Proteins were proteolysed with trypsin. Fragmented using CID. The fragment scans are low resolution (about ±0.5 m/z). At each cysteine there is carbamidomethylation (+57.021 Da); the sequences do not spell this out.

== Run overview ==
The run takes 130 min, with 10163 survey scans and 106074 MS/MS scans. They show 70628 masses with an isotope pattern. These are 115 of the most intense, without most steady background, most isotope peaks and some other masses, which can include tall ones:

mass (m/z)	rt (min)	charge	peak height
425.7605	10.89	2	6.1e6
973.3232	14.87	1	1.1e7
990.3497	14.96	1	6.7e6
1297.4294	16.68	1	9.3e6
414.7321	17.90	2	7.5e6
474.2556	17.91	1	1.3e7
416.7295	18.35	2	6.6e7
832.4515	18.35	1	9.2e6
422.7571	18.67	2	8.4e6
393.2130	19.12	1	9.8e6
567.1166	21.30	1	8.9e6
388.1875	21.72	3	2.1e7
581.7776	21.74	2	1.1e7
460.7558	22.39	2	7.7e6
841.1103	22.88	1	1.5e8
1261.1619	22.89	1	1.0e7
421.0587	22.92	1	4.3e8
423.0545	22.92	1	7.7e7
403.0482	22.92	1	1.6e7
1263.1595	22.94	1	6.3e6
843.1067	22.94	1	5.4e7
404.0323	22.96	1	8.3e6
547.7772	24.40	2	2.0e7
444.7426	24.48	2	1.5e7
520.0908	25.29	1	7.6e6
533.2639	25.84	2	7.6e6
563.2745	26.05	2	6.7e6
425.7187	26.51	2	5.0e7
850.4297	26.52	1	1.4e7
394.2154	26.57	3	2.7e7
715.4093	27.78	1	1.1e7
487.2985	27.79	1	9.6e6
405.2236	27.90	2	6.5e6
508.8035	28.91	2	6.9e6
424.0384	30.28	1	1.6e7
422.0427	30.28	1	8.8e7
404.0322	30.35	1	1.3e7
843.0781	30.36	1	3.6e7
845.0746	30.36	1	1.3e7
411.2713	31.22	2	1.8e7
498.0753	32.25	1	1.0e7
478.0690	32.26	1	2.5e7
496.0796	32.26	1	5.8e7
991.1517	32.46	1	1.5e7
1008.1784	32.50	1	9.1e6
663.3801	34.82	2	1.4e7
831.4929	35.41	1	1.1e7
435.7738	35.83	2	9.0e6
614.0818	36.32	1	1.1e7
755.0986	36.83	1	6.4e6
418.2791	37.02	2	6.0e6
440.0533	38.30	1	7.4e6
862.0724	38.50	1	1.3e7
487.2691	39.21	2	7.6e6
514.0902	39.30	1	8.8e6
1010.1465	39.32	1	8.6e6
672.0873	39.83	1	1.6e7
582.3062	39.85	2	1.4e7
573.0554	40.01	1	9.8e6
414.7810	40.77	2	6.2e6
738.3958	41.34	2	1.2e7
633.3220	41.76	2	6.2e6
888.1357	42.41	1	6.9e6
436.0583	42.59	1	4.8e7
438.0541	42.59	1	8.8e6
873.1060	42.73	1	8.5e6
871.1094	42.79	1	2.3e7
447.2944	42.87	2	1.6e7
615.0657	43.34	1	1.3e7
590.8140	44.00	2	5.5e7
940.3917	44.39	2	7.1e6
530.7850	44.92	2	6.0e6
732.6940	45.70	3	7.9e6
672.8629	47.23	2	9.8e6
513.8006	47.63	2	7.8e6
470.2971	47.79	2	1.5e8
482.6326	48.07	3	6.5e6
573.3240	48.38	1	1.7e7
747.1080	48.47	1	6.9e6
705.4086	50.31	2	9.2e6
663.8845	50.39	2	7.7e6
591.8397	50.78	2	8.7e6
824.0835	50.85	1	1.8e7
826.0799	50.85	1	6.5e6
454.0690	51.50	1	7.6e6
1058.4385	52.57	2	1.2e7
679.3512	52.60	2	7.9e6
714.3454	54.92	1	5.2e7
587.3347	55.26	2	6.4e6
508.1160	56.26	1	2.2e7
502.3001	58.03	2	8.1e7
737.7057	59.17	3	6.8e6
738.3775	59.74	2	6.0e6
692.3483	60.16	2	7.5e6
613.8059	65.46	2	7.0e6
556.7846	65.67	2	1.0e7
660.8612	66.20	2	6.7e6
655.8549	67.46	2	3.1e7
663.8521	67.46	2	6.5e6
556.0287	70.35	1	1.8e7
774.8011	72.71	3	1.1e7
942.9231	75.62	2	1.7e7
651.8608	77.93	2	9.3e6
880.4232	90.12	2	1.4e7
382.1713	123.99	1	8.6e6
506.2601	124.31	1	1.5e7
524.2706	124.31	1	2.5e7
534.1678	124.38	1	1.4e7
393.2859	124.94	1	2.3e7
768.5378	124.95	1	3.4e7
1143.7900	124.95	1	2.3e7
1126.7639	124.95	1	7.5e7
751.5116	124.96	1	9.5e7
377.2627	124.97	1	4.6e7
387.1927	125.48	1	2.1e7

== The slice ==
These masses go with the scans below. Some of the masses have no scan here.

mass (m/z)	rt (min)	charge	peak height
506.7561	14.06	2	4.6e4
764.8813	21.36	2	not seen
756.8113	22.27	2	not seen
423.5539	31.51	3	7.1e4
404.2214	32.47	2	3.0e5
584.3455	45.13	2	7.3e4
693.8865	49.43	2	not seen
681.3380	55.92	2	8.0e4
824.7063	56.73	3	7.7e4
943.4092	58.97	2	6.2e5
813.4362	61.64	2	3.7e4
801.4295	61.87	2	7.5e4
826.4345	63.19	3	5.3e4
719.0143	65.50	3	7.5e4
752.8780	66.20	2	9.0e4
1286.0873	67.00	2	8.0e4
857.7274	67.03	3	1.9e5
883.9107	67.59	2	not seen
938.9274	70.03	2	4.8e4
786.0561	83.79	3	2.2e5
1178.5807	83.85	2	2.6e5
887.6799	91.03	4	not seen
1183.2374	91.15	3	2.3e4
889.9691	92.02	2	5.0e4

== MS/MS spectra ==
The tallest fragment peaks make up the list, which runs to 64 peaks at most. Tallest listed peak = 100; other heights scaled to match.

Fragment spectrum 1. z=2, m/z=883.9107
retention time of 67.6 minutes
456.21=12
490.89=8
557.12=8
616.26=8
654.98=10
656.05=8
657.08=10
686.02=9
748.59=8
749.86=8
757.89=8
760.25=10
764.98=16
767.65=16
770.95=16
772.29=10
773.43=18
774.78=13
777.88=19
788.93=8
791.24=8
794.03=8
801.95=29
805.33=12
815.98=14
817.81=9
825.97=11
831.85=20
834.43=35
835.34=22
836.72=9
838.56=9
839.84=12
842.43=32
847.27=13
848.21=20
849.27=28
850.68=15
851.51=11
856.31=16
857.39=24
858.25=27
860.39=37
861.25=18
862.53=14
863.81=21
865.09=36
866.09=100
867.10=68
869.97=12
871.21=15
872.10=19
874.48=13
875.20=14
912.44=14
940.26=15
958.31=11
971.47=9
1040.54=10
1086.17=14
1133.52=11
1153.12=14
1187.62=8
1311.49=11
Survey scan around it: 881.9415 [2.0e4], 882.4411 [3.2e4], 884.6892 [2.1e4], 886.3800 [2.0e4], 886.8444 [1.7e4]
Shortlist:
  EFLDECLSSDDPLVK - 90%
Fragment assignments:
y(4): 456.21
b(5)-H2O: 616.26
y(7): 773.43
y(8): 860.39
y(8) isotope: 861.25
precursor-H2O++: 875.20
y(10): 1133.52
b(11): 1311.49

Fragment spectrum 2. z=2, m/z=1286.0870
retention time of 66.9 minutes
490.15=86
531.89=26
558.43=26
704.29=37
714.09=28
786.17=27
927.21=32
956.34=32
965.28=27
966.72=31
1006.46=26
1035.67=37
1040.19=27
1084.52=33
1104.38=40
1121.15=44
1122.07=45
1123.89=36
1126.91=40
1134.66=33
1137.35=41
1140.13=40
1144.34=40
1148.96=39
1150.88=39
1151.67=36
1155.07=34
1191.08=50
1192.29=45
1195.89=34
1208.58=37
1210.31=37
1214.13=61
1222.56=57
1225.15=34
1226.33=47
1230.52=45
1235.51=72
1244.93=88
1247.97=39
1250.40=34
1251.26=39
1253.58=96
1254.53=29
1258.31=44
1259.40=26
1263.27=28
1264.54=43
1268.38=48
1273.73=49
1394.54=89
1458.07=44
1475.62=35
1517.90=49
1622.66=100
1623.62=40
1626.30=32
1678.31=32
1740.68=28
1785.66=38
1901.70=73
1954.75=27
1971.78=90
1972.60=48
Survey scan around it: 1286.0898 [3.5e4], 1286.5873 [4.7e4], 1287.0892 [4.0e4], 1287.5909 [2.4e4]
Shortlist:
  SGLLTQADYNNLCQCETLDDIK - 90%
Fragment assignments:
y(4): 490.15
y(6): 704.29
b(8): 786.17
y(20)++: 1214.13
y(11): 1394.54
y(13): 1622.66
y(13) isotope: 1623.62
y(14): 1785.66
y(16)-NH3: 1954.75
y(16): 1971.78
y(16) isotope: 1972.60

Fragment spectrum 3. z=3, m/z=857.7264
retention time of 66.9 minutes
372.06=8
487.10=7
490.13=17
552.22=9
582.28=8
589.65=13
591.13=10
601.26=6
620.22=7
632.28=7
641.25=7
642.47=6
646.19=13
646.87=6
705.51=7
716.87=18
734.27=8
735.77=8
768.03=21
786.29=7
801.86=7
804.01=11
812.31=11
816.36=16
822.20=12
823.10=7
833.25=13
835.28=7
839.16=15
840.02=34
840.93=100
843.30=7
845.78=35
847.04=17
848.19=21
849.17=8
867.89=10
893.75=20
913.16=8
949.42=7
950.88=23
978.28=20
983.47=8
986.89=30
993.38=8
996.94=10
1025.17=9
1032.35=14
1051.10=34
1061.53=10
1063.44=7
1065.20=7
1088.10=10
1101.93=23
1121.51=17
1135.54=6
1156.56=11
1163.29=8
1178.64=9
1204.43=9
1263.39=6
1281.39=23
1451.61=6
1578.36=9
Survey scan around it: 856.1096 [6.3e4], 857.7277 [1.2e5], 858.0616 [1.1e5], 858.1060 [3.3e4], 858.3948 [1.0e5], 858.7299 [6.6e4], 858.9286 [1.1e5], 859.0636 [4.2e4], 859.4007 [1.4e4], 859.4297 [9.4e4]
Shortlist:
  SGLLTQADYNNLCQCETLDDIK - 90%
Fragment assignments:
y(4): 490.13
b(6)-H2O: 582.28
b(11)++: 589.65
y(10)++: 641.25
b(12)++: 646.19
b(13)-H2O++: 716.87
b(8): 786.29
y(13)++: 812.31
y(7)-NH3: 816.36
y(7): 833.25
y(14)++: 893.75
b(9): 949.42
y(15)++: 950.88
y(16)++: 986.89
y(8): 993.38
b(18)-H2O++: 1032.35
b(10): 1063.44
y(9): 1121.51
b(20)++: 1156.56
y(10)-H2O: 1263.39
y(10): 1281.39

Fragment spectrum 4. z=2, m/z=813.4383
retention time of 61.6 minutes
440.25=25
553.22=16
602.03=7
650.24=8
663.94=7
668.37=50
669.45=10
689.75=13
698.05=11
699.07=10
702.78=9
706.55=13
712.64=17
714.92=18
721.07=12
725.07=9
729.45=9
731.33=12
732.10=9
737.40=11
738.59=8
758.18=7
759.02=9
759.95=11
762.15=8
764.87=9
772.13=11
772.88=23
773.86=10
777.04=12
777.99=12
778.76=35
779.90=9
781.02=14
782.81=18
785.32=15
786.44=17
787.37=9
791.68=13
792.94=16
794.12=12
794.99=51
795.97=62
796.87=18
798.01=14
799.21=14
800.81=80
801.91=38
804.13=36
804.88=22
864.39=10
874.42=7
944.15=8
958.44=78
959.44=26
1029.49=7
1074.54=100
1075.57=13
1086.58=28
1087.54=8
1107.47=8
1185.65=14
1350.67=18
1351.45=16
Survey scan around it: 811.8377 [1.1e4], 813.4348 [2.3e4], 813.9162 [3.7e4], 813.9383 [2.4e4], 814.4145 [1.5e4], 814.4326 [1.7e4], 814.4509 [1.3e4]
Shortlist:
  VELVVGAPGGGPDFVGR - 90%
Fragment assignments:
b(7)-H2O: 650.24
b(7): 668.37
b(7) isotope: 669.45
y(10): 958.44
y(10) isotope: 959.44
y(11): 1029.49
y(12): 1086.58
y(12) isotope: 1087.54
y(13): 1185.65

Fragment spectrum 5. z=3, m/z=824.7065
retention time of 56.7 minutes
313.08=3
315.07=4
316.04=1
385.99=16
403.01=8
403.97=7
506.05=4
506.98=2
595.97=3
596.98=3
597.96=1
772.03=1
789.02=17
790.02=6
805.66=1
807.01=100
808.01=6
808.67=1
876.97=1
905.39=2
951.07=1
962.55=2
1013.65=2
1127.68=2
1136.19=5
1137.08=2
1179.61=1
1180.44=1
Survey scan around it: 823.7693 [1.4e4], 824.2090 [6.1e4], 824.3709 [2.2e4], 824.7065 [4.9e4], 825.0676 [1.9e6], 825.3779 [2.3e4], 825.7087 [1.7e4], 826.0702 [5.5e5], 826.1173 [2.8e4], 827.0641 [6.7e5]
Shortlist:
  ISDMTNGDVAANSYHLYEEDVK at M+1 - 90%
Fragment assignments:
b(15)++: 789.02
y(20)++: 1136.19

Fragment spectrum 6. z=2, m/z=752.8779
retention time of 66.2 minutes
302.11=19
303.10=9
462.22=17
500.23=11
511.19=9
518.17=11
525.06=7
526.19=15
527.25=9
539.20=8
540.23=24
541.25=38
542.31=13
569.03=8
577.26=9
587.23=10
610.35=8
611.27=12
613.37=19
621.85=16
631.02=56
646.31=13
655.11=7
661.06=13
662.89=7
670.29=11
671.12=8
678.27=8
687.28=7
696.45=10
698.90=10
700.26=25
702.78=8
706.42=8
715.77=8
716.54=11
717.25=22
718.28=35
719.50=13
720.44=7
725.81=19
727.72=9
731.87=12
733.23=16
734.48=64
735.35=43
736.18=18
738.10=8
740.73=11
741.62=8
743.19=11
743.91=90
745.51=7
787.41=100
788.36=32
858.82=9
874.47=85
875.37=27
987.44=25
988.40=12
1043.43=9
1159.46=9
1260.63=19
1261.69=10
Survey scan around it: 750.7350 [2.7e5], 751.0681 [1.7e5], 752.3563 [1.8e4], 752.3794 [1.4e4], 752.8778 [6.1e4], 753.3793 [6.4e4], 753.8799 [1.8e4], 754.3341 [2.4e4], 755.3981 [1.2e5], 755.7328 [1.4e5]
Shortlist:
  LMTGDLSPLDGMVR - 99%
Fragment assignments:
y(4): 462.22
b(5)-H2O: 500.23
b(5): 518.17
y(5): 577.26
b(6)-H2O: 613.37
y(12)++: 631.02
y(13)-H2O++: 687.28
y(13)++: 696.45
b(7)-H2O: 700.26
b(7): 718.28
precursor-H2O++: 743.91
y(7): 787.41
y(7) isotope: 788.36
y(8): 874.47
y(8) isotope: 875.37
y(9): 987.44
y(9) isotope: 988.40
b(10): 1043.43
y(11): 1159.46
y(12): 1260.63
y(12) isotope: 1261.69

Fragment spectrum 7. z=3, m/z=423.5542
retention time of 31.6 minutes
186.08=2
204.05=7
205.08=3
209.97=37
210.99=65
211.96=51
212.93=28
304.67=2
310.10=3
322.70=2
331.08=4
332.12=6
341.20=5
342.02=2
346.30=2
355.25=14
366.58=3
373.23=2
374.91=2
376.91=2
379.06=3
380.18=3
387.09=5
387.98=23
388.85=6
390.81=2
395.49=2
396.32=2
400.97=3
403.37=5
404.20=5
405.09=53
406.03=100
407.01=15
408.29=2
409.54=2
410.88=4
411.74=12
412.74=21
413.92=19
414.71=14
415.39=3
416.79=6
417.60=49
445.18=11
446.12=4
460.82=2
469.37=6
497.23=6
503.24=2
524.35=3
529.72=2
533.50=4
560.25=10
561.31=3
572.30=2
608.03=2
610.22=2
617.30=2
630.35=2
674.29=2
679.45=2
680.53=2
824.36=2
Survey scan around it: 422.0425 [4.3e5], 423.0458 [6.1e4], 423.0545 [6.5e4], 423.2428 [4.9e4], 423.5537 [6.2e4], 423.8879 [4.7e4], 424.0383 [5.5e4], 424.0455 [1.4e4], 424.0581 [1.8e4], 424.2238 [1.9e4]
Shortlist:
  IHLEDTDIQGK - 99%
Fragment assignments:
y(2): 204.05
y(6)++: 331.08
y(3): 332.12
b(6)++: 355.25
b(7)++: 412.74
precursor-H2O+++: 417.60
y(4): 445.18
y(4) isotope: 446.12
b(8)++: 469.37
y(5): 560.25
y(5) isotope: 561.31
b(7): 824.36

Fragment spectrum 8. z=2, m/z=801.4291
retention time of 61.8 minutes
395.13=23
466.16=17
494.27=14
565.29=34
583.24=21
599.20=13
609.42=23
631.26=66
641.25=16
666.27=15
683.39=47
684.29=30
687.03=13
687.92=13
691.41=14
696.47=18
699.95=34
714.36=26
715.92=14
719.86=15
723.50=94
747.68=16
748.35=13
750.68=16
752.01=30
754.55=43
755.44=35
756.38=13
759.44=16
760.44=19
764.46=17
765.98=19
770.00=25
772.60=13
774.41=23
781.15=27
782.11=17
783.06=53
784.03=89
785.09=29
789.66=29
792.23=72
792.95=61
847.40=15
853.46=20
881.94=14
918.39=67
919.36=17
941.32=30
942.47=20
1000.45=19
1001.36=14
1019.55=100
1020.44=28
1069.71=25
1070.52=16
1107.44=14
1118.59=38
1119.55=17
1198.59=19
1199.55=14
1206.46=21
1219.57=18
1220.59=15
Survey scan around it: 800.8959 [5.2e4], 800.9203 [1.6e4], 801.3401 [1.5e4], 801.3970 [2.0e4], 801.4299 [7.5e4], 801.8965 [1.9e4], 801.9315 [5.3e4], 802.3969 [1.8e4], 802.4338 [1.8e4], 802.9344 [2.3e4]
Shortlist:
  VGPETVTDPAFLVTR - 90%
Fragment assignments:
b(5)-H2O: 466.16
b(6)-H2O: 565.29
b(6): 583.24
b(7)-H2O: 666.27
y(13)++: 723.50
y(14)++: 752.01
precursor-H2O++: 792.23
y(8): 918.39
y(8) isotope: 919.36
y(9): 1019.55
y(9) isotope: 1020.44
y(10): 1118.59
y(10) isotope: 1119.55
y(11): 1219.57
y(11) isotope: 1220.59

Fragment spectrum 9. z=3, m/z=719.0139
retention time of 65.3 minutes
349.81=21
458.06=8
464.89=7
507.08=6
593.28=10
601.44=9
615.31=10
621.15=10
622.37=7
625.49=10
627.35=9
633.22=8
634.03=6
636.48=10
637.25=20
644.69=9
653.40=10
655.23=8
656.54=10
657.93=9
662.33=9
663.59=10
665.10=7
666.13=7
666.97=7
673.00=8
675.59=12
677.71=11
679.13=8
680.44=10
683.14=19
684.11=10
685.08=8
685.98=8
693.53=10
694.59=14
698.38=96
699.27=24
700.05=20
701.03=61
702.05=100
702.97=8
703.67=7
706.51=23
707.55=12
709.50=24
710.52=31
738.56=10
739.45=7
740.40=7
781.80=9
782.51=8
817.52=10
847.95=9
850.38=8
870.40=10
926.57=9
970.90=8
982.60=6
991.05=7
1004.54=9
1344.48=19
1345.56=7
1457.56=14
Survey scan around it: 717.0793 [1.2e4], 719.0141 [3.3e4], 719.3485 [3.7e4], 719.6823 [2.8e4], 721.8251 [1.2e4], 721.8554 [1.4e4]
Shortlist:
  SESFAASGLDYTDIPNAQIR - 90%
Fragment assignments:
y(6)++: 349.81
b(6): 593.28
y(5): 601.44
b(12)++: 615.31
y(11)++: 653.40
b(7)-H2O: 662.33
b(13)++: 673.00
b(7) or y(6)-H2O: 680.44
y(6): 698.38
y(6) isotope: 699.27
y(12)-H2O++: 701.03
y(13)++: 738.56
y(14)++: 781.80
y(15)++: 817.52
b(9): 850.38
b(17)++: 870.40
y(8) or y(17)++: 926.57
b(19)++: 991.05
b(13): 1344.48
b(13) isotope: 1345.56
b(14): 1457.56

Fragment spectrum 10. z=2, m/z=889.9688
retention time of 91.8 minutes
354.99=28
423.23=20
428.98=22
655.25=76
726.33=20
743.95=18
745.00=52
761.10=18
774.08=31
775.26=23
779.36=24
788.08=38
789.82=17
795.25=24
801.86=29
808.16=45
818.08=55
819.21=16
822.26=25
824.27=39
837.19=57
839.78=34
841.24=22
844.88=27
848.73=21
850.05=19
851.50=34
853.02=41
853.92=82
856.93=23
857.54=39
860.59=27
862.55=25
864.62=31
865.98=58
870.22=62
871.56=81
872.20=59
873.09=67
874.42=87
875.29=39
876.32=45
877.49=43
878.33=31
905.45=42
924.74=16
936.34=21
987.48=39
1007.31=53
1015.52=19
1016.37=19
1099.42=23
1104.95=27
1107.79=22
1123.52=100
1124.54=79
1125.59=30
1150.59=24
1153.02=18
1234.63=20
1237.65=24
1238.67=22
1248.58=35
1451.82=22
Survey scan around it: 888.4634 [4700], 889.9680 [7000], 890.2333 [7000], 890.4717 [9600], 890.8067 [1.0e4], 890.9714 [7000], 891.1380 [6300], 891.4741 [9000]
Shortlist:
  DLVVDSYLPFVLGEGR - 90%
Fragment assignments:
y(13)++: 726.33
y(8): 874.42
y(8) isotope: 875.29
b(8): 905.45
y(9): 987.48
y(10): 1150.59
y(11): 1237.65
y(11) isotope: 1238.67
b(11): 1248.58
y(13): 1451.82

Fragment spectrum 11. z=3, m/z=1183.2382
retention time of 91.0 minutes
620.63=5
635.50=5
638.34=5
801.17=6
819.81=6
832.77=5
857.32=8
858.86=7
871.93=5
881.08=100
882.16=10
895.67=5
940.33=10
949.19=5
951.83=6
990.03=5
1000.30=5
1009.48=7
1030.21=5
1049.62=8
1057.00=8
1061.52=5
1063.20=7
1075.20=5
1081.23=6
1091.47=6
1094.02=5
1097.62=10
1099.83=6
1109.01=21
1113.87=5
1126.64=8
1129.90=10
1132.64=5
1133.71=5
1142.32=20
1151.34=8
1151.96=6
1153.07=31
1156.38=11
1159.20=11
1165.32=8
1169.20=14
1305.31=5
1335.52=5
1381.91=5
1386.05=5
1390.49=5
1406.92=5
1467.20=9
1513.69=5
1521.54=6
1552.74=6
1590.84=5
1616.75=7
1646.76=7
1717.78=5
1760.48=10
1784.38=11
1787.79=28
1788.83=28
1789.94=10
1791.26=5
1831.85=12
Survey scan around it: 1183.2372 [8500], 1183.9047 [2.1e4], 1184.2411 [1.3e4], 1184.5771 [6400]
Shortlist:
  AASAIESFALEQLEANAAPPEVSELTSADVMEEK - 90%
Fragment assignments:
b(17)++: 858.86
y(16)++: 881.08
y(18)++: 951.83
y(9): 1009.48
y(21)++: 1109.01
y(26)++: 1386.05
b(15)-H2O: 1513.69
y(15)-NH3: 1646.76
y(16): 1760.48
b(18): 1787.79
b(18) isotope: 1788.83
y(17): 1831.85

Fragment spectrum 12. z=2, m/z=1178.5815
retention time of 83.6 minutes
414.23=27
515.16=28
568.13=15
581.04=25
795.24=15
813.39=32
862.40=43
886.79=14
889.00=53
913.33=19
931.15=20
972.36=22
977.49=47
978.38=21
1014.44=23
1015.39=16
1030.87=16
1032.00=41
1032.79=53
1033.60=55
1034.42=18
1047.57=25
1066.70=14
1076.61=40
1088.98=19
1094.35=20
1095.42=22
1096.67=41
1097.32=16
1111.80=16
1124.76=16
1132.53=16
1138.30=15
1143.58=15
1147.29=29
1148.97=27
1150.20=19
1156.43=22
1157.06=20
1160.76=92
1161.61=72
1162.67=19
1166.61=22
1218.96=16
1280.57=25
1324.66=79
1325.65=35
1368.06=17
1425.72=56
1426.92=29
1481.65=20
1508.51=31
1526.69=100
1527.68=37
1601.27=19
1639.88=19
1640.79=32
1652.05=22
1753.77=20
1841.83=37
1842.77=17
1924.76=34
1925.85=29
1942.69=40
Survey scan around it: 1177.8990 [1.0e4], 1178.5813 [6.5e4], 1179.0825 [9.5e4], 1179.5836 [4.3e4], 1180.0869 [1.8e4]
Shortlist:
  ANSESDLLTTFTVDEFATPGLK - 90%
Fragment assignments:
y(4): 414.23
y(5): 515.16
b(8)-NH3: 813.39
y(8): 862.40
b(9)-H2O: 913.33
y(9): 977.49
y(9) isotope: 978.38
b(10)-H2O: 1014.44
y(10): 1076.61
b(12): 1280.57
y(12): 1324.66
y(12) isotope: 1325.65
y(13): 1425.72
y(13) isotope: 1426.92
y(14): 1526.69
y(14) isotope: 1527.68
y(15): 1639.88
b(16)-NH3: 1753.77
b(17): 1841.83
b(17) isotope: 1842.77
b(18): 1942.69

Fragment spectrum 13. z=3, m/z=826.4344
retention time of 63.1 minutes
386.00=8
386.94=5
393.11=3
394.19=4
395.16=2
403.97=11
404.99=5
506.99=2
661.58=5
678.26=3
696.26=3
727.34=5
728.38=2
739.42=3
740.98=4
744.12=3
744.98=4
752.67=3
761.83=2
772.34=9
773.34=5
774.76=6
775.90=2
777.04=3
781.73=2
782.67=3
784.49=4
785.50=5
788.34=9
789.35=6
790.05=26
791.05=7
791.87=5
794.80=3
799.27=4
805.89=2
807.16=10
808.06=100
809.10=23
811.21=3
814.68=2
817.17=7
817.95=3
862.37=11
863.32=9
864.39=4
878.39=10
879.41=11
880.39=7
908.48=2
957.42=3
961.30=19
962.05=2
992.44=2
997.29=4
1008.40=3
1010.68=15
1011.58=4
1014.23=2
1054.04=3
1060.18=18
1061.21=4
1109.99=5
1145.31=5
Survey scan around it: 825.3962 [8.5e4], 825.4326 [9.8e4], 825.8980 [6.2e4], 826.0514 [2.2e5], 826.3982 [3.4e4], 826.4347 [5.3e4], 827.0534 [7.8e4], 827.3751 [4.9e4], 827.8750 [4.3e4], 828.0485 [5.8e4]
Shortlist:
  STAVVVPVEEDSFPVLPPTQTHK - 90%
Fragment assignments:
y(7): 808.06
y(7) isotope: 809.10
y(17)++: 961.30
y(18)++: 1010.68
y(19)++: 1060.18

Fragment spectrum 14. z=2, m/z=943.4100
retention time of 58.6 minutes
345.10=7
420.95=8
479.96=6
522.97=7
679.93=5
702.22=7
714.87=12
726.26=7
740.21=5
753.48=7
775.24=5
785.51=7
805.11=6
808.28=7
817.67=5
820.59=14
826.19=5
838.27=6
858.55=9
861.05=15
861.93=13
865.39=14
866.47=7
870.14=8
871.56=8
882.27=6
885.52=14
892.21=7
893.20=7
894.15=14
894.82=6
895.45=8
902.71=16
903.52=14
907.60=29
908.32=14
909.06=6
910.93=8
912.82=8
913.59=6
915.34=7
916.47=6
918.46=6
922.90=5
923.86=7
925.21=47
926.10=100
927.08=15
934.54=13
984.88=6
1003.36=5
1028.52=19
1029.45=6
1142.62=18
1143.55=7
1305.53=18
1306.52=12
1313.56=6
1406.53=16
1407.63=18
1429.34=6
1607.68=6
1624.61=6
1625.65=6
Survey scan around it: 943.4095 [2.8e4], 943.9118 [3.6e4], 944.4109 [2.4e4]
Shortlist:
  GSDGYTYNYYEDLTPK - 99%
Fragment assignments:
y(3): 345.10
y(6): 702.22
b(7)-H2O: 726.26
y(12)++: 785.51
b(8): 858.55
y(7): 865.39
y(7) isotope: 866.47
y(14)++: 871.56
precursor-H2O++: 934.54
b(9)-H2O: 1003.36
y(8): 1028.52
y(8) isotope: 1029.45
y(9): 1142.62
y(9) isotope: 1143.55
y(10): 1305.53
y(10) isotope: 1306.52
b(11): 1313.56
y(11): 1406.53
b(14)-H2O: 1624.61
b(14)-NH3: 1625.65

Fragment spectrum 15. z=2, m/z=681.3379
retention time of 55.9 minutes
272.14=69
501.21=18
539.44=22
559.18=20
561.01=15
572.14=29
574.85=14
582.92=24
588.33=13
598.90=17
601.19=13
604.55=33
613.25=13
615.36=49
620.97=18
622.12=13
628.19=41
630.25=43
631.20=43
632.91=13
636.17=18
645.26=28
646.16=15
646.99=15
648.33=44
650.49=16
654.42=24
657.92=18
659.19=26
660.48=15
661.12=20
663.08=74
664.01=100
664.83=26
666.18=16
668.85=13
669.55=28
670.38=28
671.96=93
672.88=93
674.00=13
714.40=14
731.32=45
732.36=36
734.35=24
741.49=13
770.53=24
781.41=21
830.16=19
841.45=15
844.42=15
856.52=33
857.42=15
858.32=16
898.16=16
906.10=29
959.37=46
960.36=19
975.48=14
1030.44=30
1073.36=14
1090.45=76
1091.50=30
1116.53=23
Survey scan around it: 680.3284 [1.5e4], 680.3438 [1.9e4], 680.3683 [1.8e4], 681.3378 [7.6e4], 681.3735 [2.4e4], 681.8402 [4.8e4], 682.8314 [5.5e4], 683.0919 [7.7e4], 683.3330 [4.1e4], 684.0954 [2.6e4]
Shortlist:
  AFLADLTENDPR - 99%
Fragment assignments:
y(2): 272.14
y(4): 501.21
b(6)-H2O or y(5)-NH3: 613.25
y(5): 630.25
b(6): 631.20
precursor-H2O++: 671.96
y(6): 731.32
y(7): 844.42
y(8): 959.37
y(8) isotope: 960.36
b(9): 975.48
y(9): 1030.44
b(10)-NH3: 1073.36
b(10): 1090.45
b(10) isotope: 1091.50

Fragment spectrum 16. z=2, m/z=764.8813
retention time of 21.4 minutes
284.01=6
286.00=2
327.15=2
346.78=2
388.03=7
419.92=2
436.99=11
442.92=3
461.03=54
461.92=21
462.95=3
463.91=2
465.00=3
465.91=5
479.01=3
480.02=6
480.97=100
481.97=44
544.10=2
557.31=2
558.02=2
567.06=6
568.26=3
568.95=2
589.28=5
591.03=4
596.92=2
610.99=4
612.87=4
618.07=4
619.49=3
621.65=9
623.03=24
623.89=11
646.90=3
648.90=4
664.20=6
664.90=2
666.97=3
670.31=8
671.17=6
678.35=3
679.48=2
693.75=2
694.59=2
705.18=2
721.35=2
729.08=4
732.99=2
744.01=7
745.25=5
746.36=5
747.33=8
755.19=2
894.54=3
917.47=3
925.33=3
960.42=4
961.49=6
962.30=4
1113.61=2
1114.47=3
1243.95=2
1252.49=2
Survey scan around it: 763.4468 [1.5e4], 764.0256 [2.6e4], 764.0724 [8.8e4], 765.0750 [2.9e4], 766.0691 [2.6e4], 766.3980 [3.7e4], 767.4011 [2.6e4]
Shortlist:
  VADEPVAEKPTDEK at M+1 - 98%
Fragment assignments:
b(3): 286.00
y(5): 589.28
y(11)++: 621.65
y(8): 917.47
y(10): 1113.61
b(12): 1252.49

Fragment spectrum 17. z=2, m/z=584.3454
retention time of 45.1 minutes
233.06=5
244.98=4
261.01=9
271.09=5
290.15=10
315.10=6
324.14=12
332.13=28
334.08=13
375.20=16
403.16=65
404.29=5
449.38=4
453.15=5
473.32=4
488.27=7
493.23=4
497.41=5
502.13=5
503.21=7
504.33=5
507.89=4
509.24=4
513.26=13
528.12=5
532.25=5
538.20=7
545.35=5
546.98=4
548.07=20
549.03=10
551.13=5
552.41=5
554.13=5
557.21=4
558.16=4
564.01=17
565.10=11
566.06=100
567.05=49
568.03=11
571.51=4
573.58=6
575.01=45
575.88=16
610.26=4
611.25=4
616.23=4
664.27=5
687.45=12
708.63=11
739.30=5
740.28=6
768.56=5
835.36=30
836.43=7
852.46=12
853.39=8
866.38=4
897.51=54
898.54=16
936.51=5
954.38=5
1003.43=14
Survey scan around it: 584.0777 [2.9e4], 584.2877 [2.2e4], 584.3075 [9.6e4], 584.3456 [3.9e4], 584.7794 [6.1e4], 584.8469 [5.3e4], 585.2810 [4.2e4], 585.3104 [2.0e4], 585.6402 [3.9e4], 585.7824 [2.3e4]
Shortlist:
  AAQPIGATLIGR - 65%
  AAQPIGATLLGR - 30%
Fragment assignments (best match):
b(3): 271.09
y(10)++: 513.26
b(6): 538.20
precursor-H2O++: 575.01
y(7): 687.45
y(9): 897.51
y(9) isotope: 898.54
b(10): 936.51

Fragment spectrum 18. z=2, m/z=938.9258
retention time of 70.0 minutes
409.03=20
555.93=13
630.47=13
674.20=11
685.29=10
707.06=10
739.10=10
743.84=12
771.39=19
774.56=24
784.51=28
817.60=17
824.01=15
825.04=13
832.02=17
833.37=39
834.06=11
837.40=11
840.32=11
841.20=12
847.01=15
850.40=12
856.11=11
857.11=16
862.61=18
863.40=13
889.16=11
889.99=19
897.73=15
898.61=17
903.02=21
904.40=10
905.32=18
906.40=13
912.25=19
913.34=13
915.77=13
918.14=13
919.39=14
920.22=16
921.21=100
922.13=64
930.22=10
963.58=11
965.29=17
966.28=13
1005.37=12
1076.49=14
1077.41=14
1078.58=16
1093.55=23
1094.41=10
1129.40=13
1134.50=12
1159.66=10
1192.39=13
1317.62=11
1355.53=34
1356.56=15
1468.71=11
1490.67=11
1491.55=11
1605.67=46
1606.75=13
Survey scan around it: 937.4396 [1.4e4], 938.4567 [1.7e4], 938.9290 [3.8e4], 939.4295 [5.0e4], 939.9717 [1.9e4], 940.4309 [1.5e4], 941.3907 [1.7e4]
Shortlist:
  NFFIYVQDYNDADPR - 99%
Fragment assignments:
b(3): 409.03
b(5): 685.29
b(6): 784.51
y(7)-NH3: 833.37
y(7): 850.40
b(7): 912.25
b(7) isotope: 913.34
y(8): 965.29
y(8) isotope: 966.28
y(9): 1093.55
y(9) isotope: 1094.41
y(10): 1192.39
y(11): 1355.53
y(11) isotope: 1356.56
y(12): 1468.71
b(12): 1490.67
b(12) isotope: 1491.55
b(13): 1605.67
b(13) isotope: 1606.75

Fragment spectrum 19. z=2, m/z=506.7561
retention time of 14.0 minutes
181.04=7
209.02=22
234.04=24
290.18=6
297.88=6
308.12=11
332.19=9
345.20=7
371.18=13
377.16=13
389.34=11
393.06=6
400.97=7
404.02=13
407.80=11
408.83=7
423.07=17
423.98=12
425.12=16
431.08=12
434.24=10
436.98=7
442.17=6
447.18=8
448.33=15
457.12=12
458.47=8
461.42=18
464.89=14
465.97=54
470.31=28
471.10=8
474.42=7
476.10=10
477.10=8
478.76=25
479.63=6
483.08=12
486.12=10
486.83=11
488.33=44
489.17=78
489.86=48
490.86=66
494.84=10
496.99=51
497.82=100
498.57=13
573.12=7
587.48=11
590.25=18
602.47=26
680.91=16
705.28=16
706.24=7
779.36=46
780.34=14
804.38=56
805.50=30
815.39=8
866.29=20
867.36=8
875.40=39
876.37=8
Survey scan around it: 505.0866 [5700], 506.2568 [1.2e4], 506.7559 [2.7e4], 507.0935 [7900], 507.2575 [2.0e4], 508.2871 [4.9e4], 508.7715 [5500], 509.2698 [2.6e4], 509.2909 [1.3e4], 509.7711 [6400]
Shortlist:
  HAVDLNESK - 99%
Fragment assignments:
a(2): 181.04
b(2): 209.02
y(2): 234.04
b(3)-H2O: 290.18
b(3): 308.12
y(3)-H2O: 345.20
b(4): 423.07
precursor-H2O++: 497.82
y(5): 590.25
y(6): 705.28
y(6) isotope: 706.24
b(7): 779.36
b(7) isotope: 780.34
y(7): 804.38
y(7) isotope: 805.50
b(8): 866.29
b(8) isotope: 867.36
y(8): 875.40
y(8) isotope: 876.37

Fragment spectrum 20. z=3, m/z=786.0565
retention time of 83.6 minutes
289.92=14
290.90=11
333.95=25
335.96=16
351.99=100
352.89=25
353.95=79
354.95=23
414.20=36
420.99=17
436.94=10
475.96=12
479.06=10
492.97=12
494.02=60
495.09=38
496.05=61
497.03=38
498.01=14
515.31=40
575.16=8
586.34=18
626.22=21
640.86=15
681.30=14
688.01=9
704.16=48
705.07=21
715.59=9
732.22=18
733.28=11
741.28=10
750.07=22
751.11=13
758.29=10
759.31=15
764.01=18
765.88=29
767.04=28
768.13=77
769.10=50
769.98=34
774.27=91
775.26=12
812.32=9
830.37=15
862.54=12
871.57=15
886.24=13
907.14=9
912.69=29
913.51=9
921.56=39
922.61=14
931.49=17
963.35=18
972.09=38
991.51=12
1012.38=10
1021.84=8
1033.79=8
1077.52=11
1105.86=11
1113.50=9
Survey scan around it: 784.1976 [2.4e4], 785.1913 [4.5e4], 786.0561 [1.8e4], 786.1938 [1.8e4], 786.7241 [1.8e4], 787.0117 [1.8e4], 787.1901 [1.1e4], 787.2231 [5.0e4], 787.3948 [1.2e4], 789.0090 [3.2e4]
Same neutral mass as scan 12, in a different charge state and at about the same time. Recurring here: scan 12's y(4), y(5) and y(8).
Shortlist:
  ANSESDLLTTFTVDEFATPGLK - 90%
Fragment assignments:
y(4): 414.20
y(5): 515.31
y(6): 586.34
b(12)++: 640.86
y(14)++: 764.01
b(15)++ or b(8)-H2O: 812.32
b(8): 830.37
y(8): 862.54
b(16)++: 886.24
b(17)++: 921.56
b(9): 931.49
b(18)++: 972.09
b(21)++: 1105.86

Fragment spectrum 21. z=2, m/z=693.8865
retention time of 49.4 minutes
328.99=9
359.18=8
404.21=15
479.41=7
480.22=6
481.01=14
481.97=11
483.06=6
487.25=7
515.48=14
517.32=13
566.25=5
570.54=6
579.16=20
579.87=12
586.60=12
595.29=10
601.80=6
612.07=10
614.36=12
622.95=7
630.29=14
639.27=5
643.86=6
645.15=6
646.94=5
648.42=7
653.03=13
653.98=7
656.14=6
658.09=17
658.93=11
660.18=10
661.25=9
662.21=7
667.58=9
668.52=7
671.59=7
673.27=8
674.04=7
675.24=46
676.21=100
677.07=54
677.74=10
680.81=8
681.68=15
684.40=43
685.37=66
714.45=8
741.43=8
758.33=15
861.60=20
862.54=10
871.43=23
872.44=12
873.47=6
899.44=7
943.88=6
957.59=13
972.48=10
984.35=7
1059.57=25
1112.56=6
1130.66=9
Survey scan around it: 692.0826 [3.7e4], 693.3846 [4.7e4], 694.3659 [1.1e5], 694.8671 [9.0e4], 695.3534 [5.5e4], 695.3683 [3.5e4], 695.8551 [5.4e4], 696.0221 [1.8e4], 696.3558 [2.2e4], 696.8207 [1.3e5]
Shortlist:
  IDSLNEQVQVLK at M+1 - 65%
Fragment assignments:
y(3): 359.18
y(8)++: 479.41
y(4): 487.25
y(5): 586.60
precursor-H2O++: 684.40
precursor-NH3++: 685.37
y(6): 714.45
b(8): 899.44
y(8): 957.59

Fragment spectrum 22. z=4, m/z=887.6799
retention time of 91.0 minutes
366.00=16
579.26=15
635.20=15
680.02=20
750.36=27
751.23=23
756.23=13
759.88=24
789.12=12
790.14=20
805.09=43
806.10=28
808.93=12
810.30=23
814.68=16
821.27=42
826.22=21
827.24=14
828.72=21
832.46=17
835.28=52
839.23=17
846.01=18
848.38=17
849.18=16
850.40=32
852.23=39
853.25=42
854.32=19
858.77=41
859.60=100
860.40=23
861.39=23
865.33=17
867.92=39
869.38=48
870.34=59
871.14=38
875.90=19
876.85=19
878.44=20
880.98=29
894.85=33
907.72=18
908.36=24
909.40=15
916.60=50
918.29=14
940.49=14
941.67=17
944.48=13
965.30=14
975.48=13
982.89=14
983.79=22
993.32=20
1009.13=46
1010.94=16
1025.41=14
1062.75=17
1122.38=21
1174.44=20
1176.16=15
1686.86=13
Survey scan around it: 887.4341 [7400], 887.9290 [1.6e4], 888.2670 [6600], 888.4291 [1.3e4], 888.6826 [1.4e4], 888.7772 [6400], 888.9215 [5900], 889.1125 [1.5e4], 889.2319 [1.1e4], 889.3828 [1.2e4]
Shortlist:
  AASAIESFALEQLEANAAPPEVSELTSADVMEEK - 90%
Fragment assignments:
y(5): 635.20
y(6): 750.36
y(7): 821.27
y(15)++: 832.46
b(9): 848.38
b(17)++: 858.77
y(16)++: 880.98
b(18)++: 894.85
y(8): 908.36
y(8) isotope: 909.40
y(17)++: 916.60
y(19)++: 1009.13
y(10): 1122.38

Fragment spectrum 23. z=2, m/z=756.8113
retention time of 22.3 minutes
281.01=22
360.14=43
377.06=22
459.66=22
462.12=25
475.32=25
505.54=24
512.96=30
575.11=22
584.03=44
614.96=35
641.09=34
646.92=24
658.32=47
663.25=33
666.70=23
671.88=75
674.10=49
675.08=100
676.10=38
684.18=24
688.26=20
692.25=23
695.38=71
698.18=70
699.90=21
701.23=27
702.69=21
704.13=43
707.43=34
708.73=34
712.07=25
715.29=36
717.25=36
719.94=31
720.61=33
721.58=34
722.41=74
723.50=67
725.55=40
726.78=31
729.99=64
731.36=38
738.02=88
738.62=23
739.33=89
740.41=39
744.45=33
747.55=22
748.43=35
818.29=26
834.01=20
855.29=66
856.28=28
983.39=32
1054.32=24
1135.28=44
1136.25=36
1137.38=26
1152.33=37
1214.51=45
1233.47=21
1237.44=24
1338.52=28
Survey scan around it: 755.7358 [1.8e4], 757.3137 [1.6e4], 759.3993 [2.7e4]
Shortlist:
  AVQCAQCCCVTR - 99%
Fragment assignments:
b(3)-H2O: 281.01
b(6): 658.32
y(10)++: 671.88
y(5): 695.38
y(11)++: 721.58
b(7): 818.29
y(6): 855.29
y(6) isotope: 856.28
y(7): 983.39
y(8): 1054.32
y(9): 1214.51
b(10): 1237.44
b(11): 1338.52

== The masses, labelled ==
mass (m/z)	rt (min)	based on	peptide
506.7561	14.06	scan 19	HAVDLNESK
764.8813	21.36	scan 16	VADEPVAEKPTDEK at M+1
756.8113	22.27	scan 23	AVQCAQCCCVTR
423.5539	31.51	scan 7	IHLEDTDIQGK
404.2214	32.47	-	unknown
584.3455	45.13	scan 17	AAQPIGATLIGR (I or L uncertain)
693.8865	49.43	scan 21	IDSLNEQVQVLK at M+1 (uncertain)
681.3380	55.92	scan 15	AFLADLTENDPR
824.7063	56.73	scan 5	ISDMTNGDVAANSYHLYEEDVK at M+1
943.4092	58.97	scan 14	GSDGYTYNYYEDLTPK
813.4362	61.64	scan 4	VELVVGAPGGGPDFVGR
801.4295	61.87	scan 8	VGPETVTDPAFLVTR
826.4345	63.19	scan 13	STAVVVPVEEDSFPVLPPTQTHK
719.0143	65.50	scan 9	SESFAASGLDYTDIPNAQIR
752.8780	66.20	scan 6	LMTGDLSPLDGMVR
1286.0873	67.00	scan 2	SGLLTQADYNNLCQCETLDDIK
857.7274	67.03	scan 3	SGLLTQADYNNLCQCETLDDIK
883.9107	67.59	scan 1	EFLDECLSSDDPLVK
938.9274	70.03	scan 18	NFFIYVQDYNDADPR
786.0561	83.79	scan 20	ANSESDLLTTFTVDEFATPGLK
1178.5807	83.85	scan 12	ANSESDLLTTFTVDEFATPGLK
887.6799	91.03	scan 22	AASAIESFALEQLEANAAPPEVSELTSADVMEEK
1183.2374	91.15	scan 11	AASAIESFALEQLEANAAPPEVSELTSADVMEEK
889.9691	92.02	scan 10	DLVVDSYLPFVLGEGR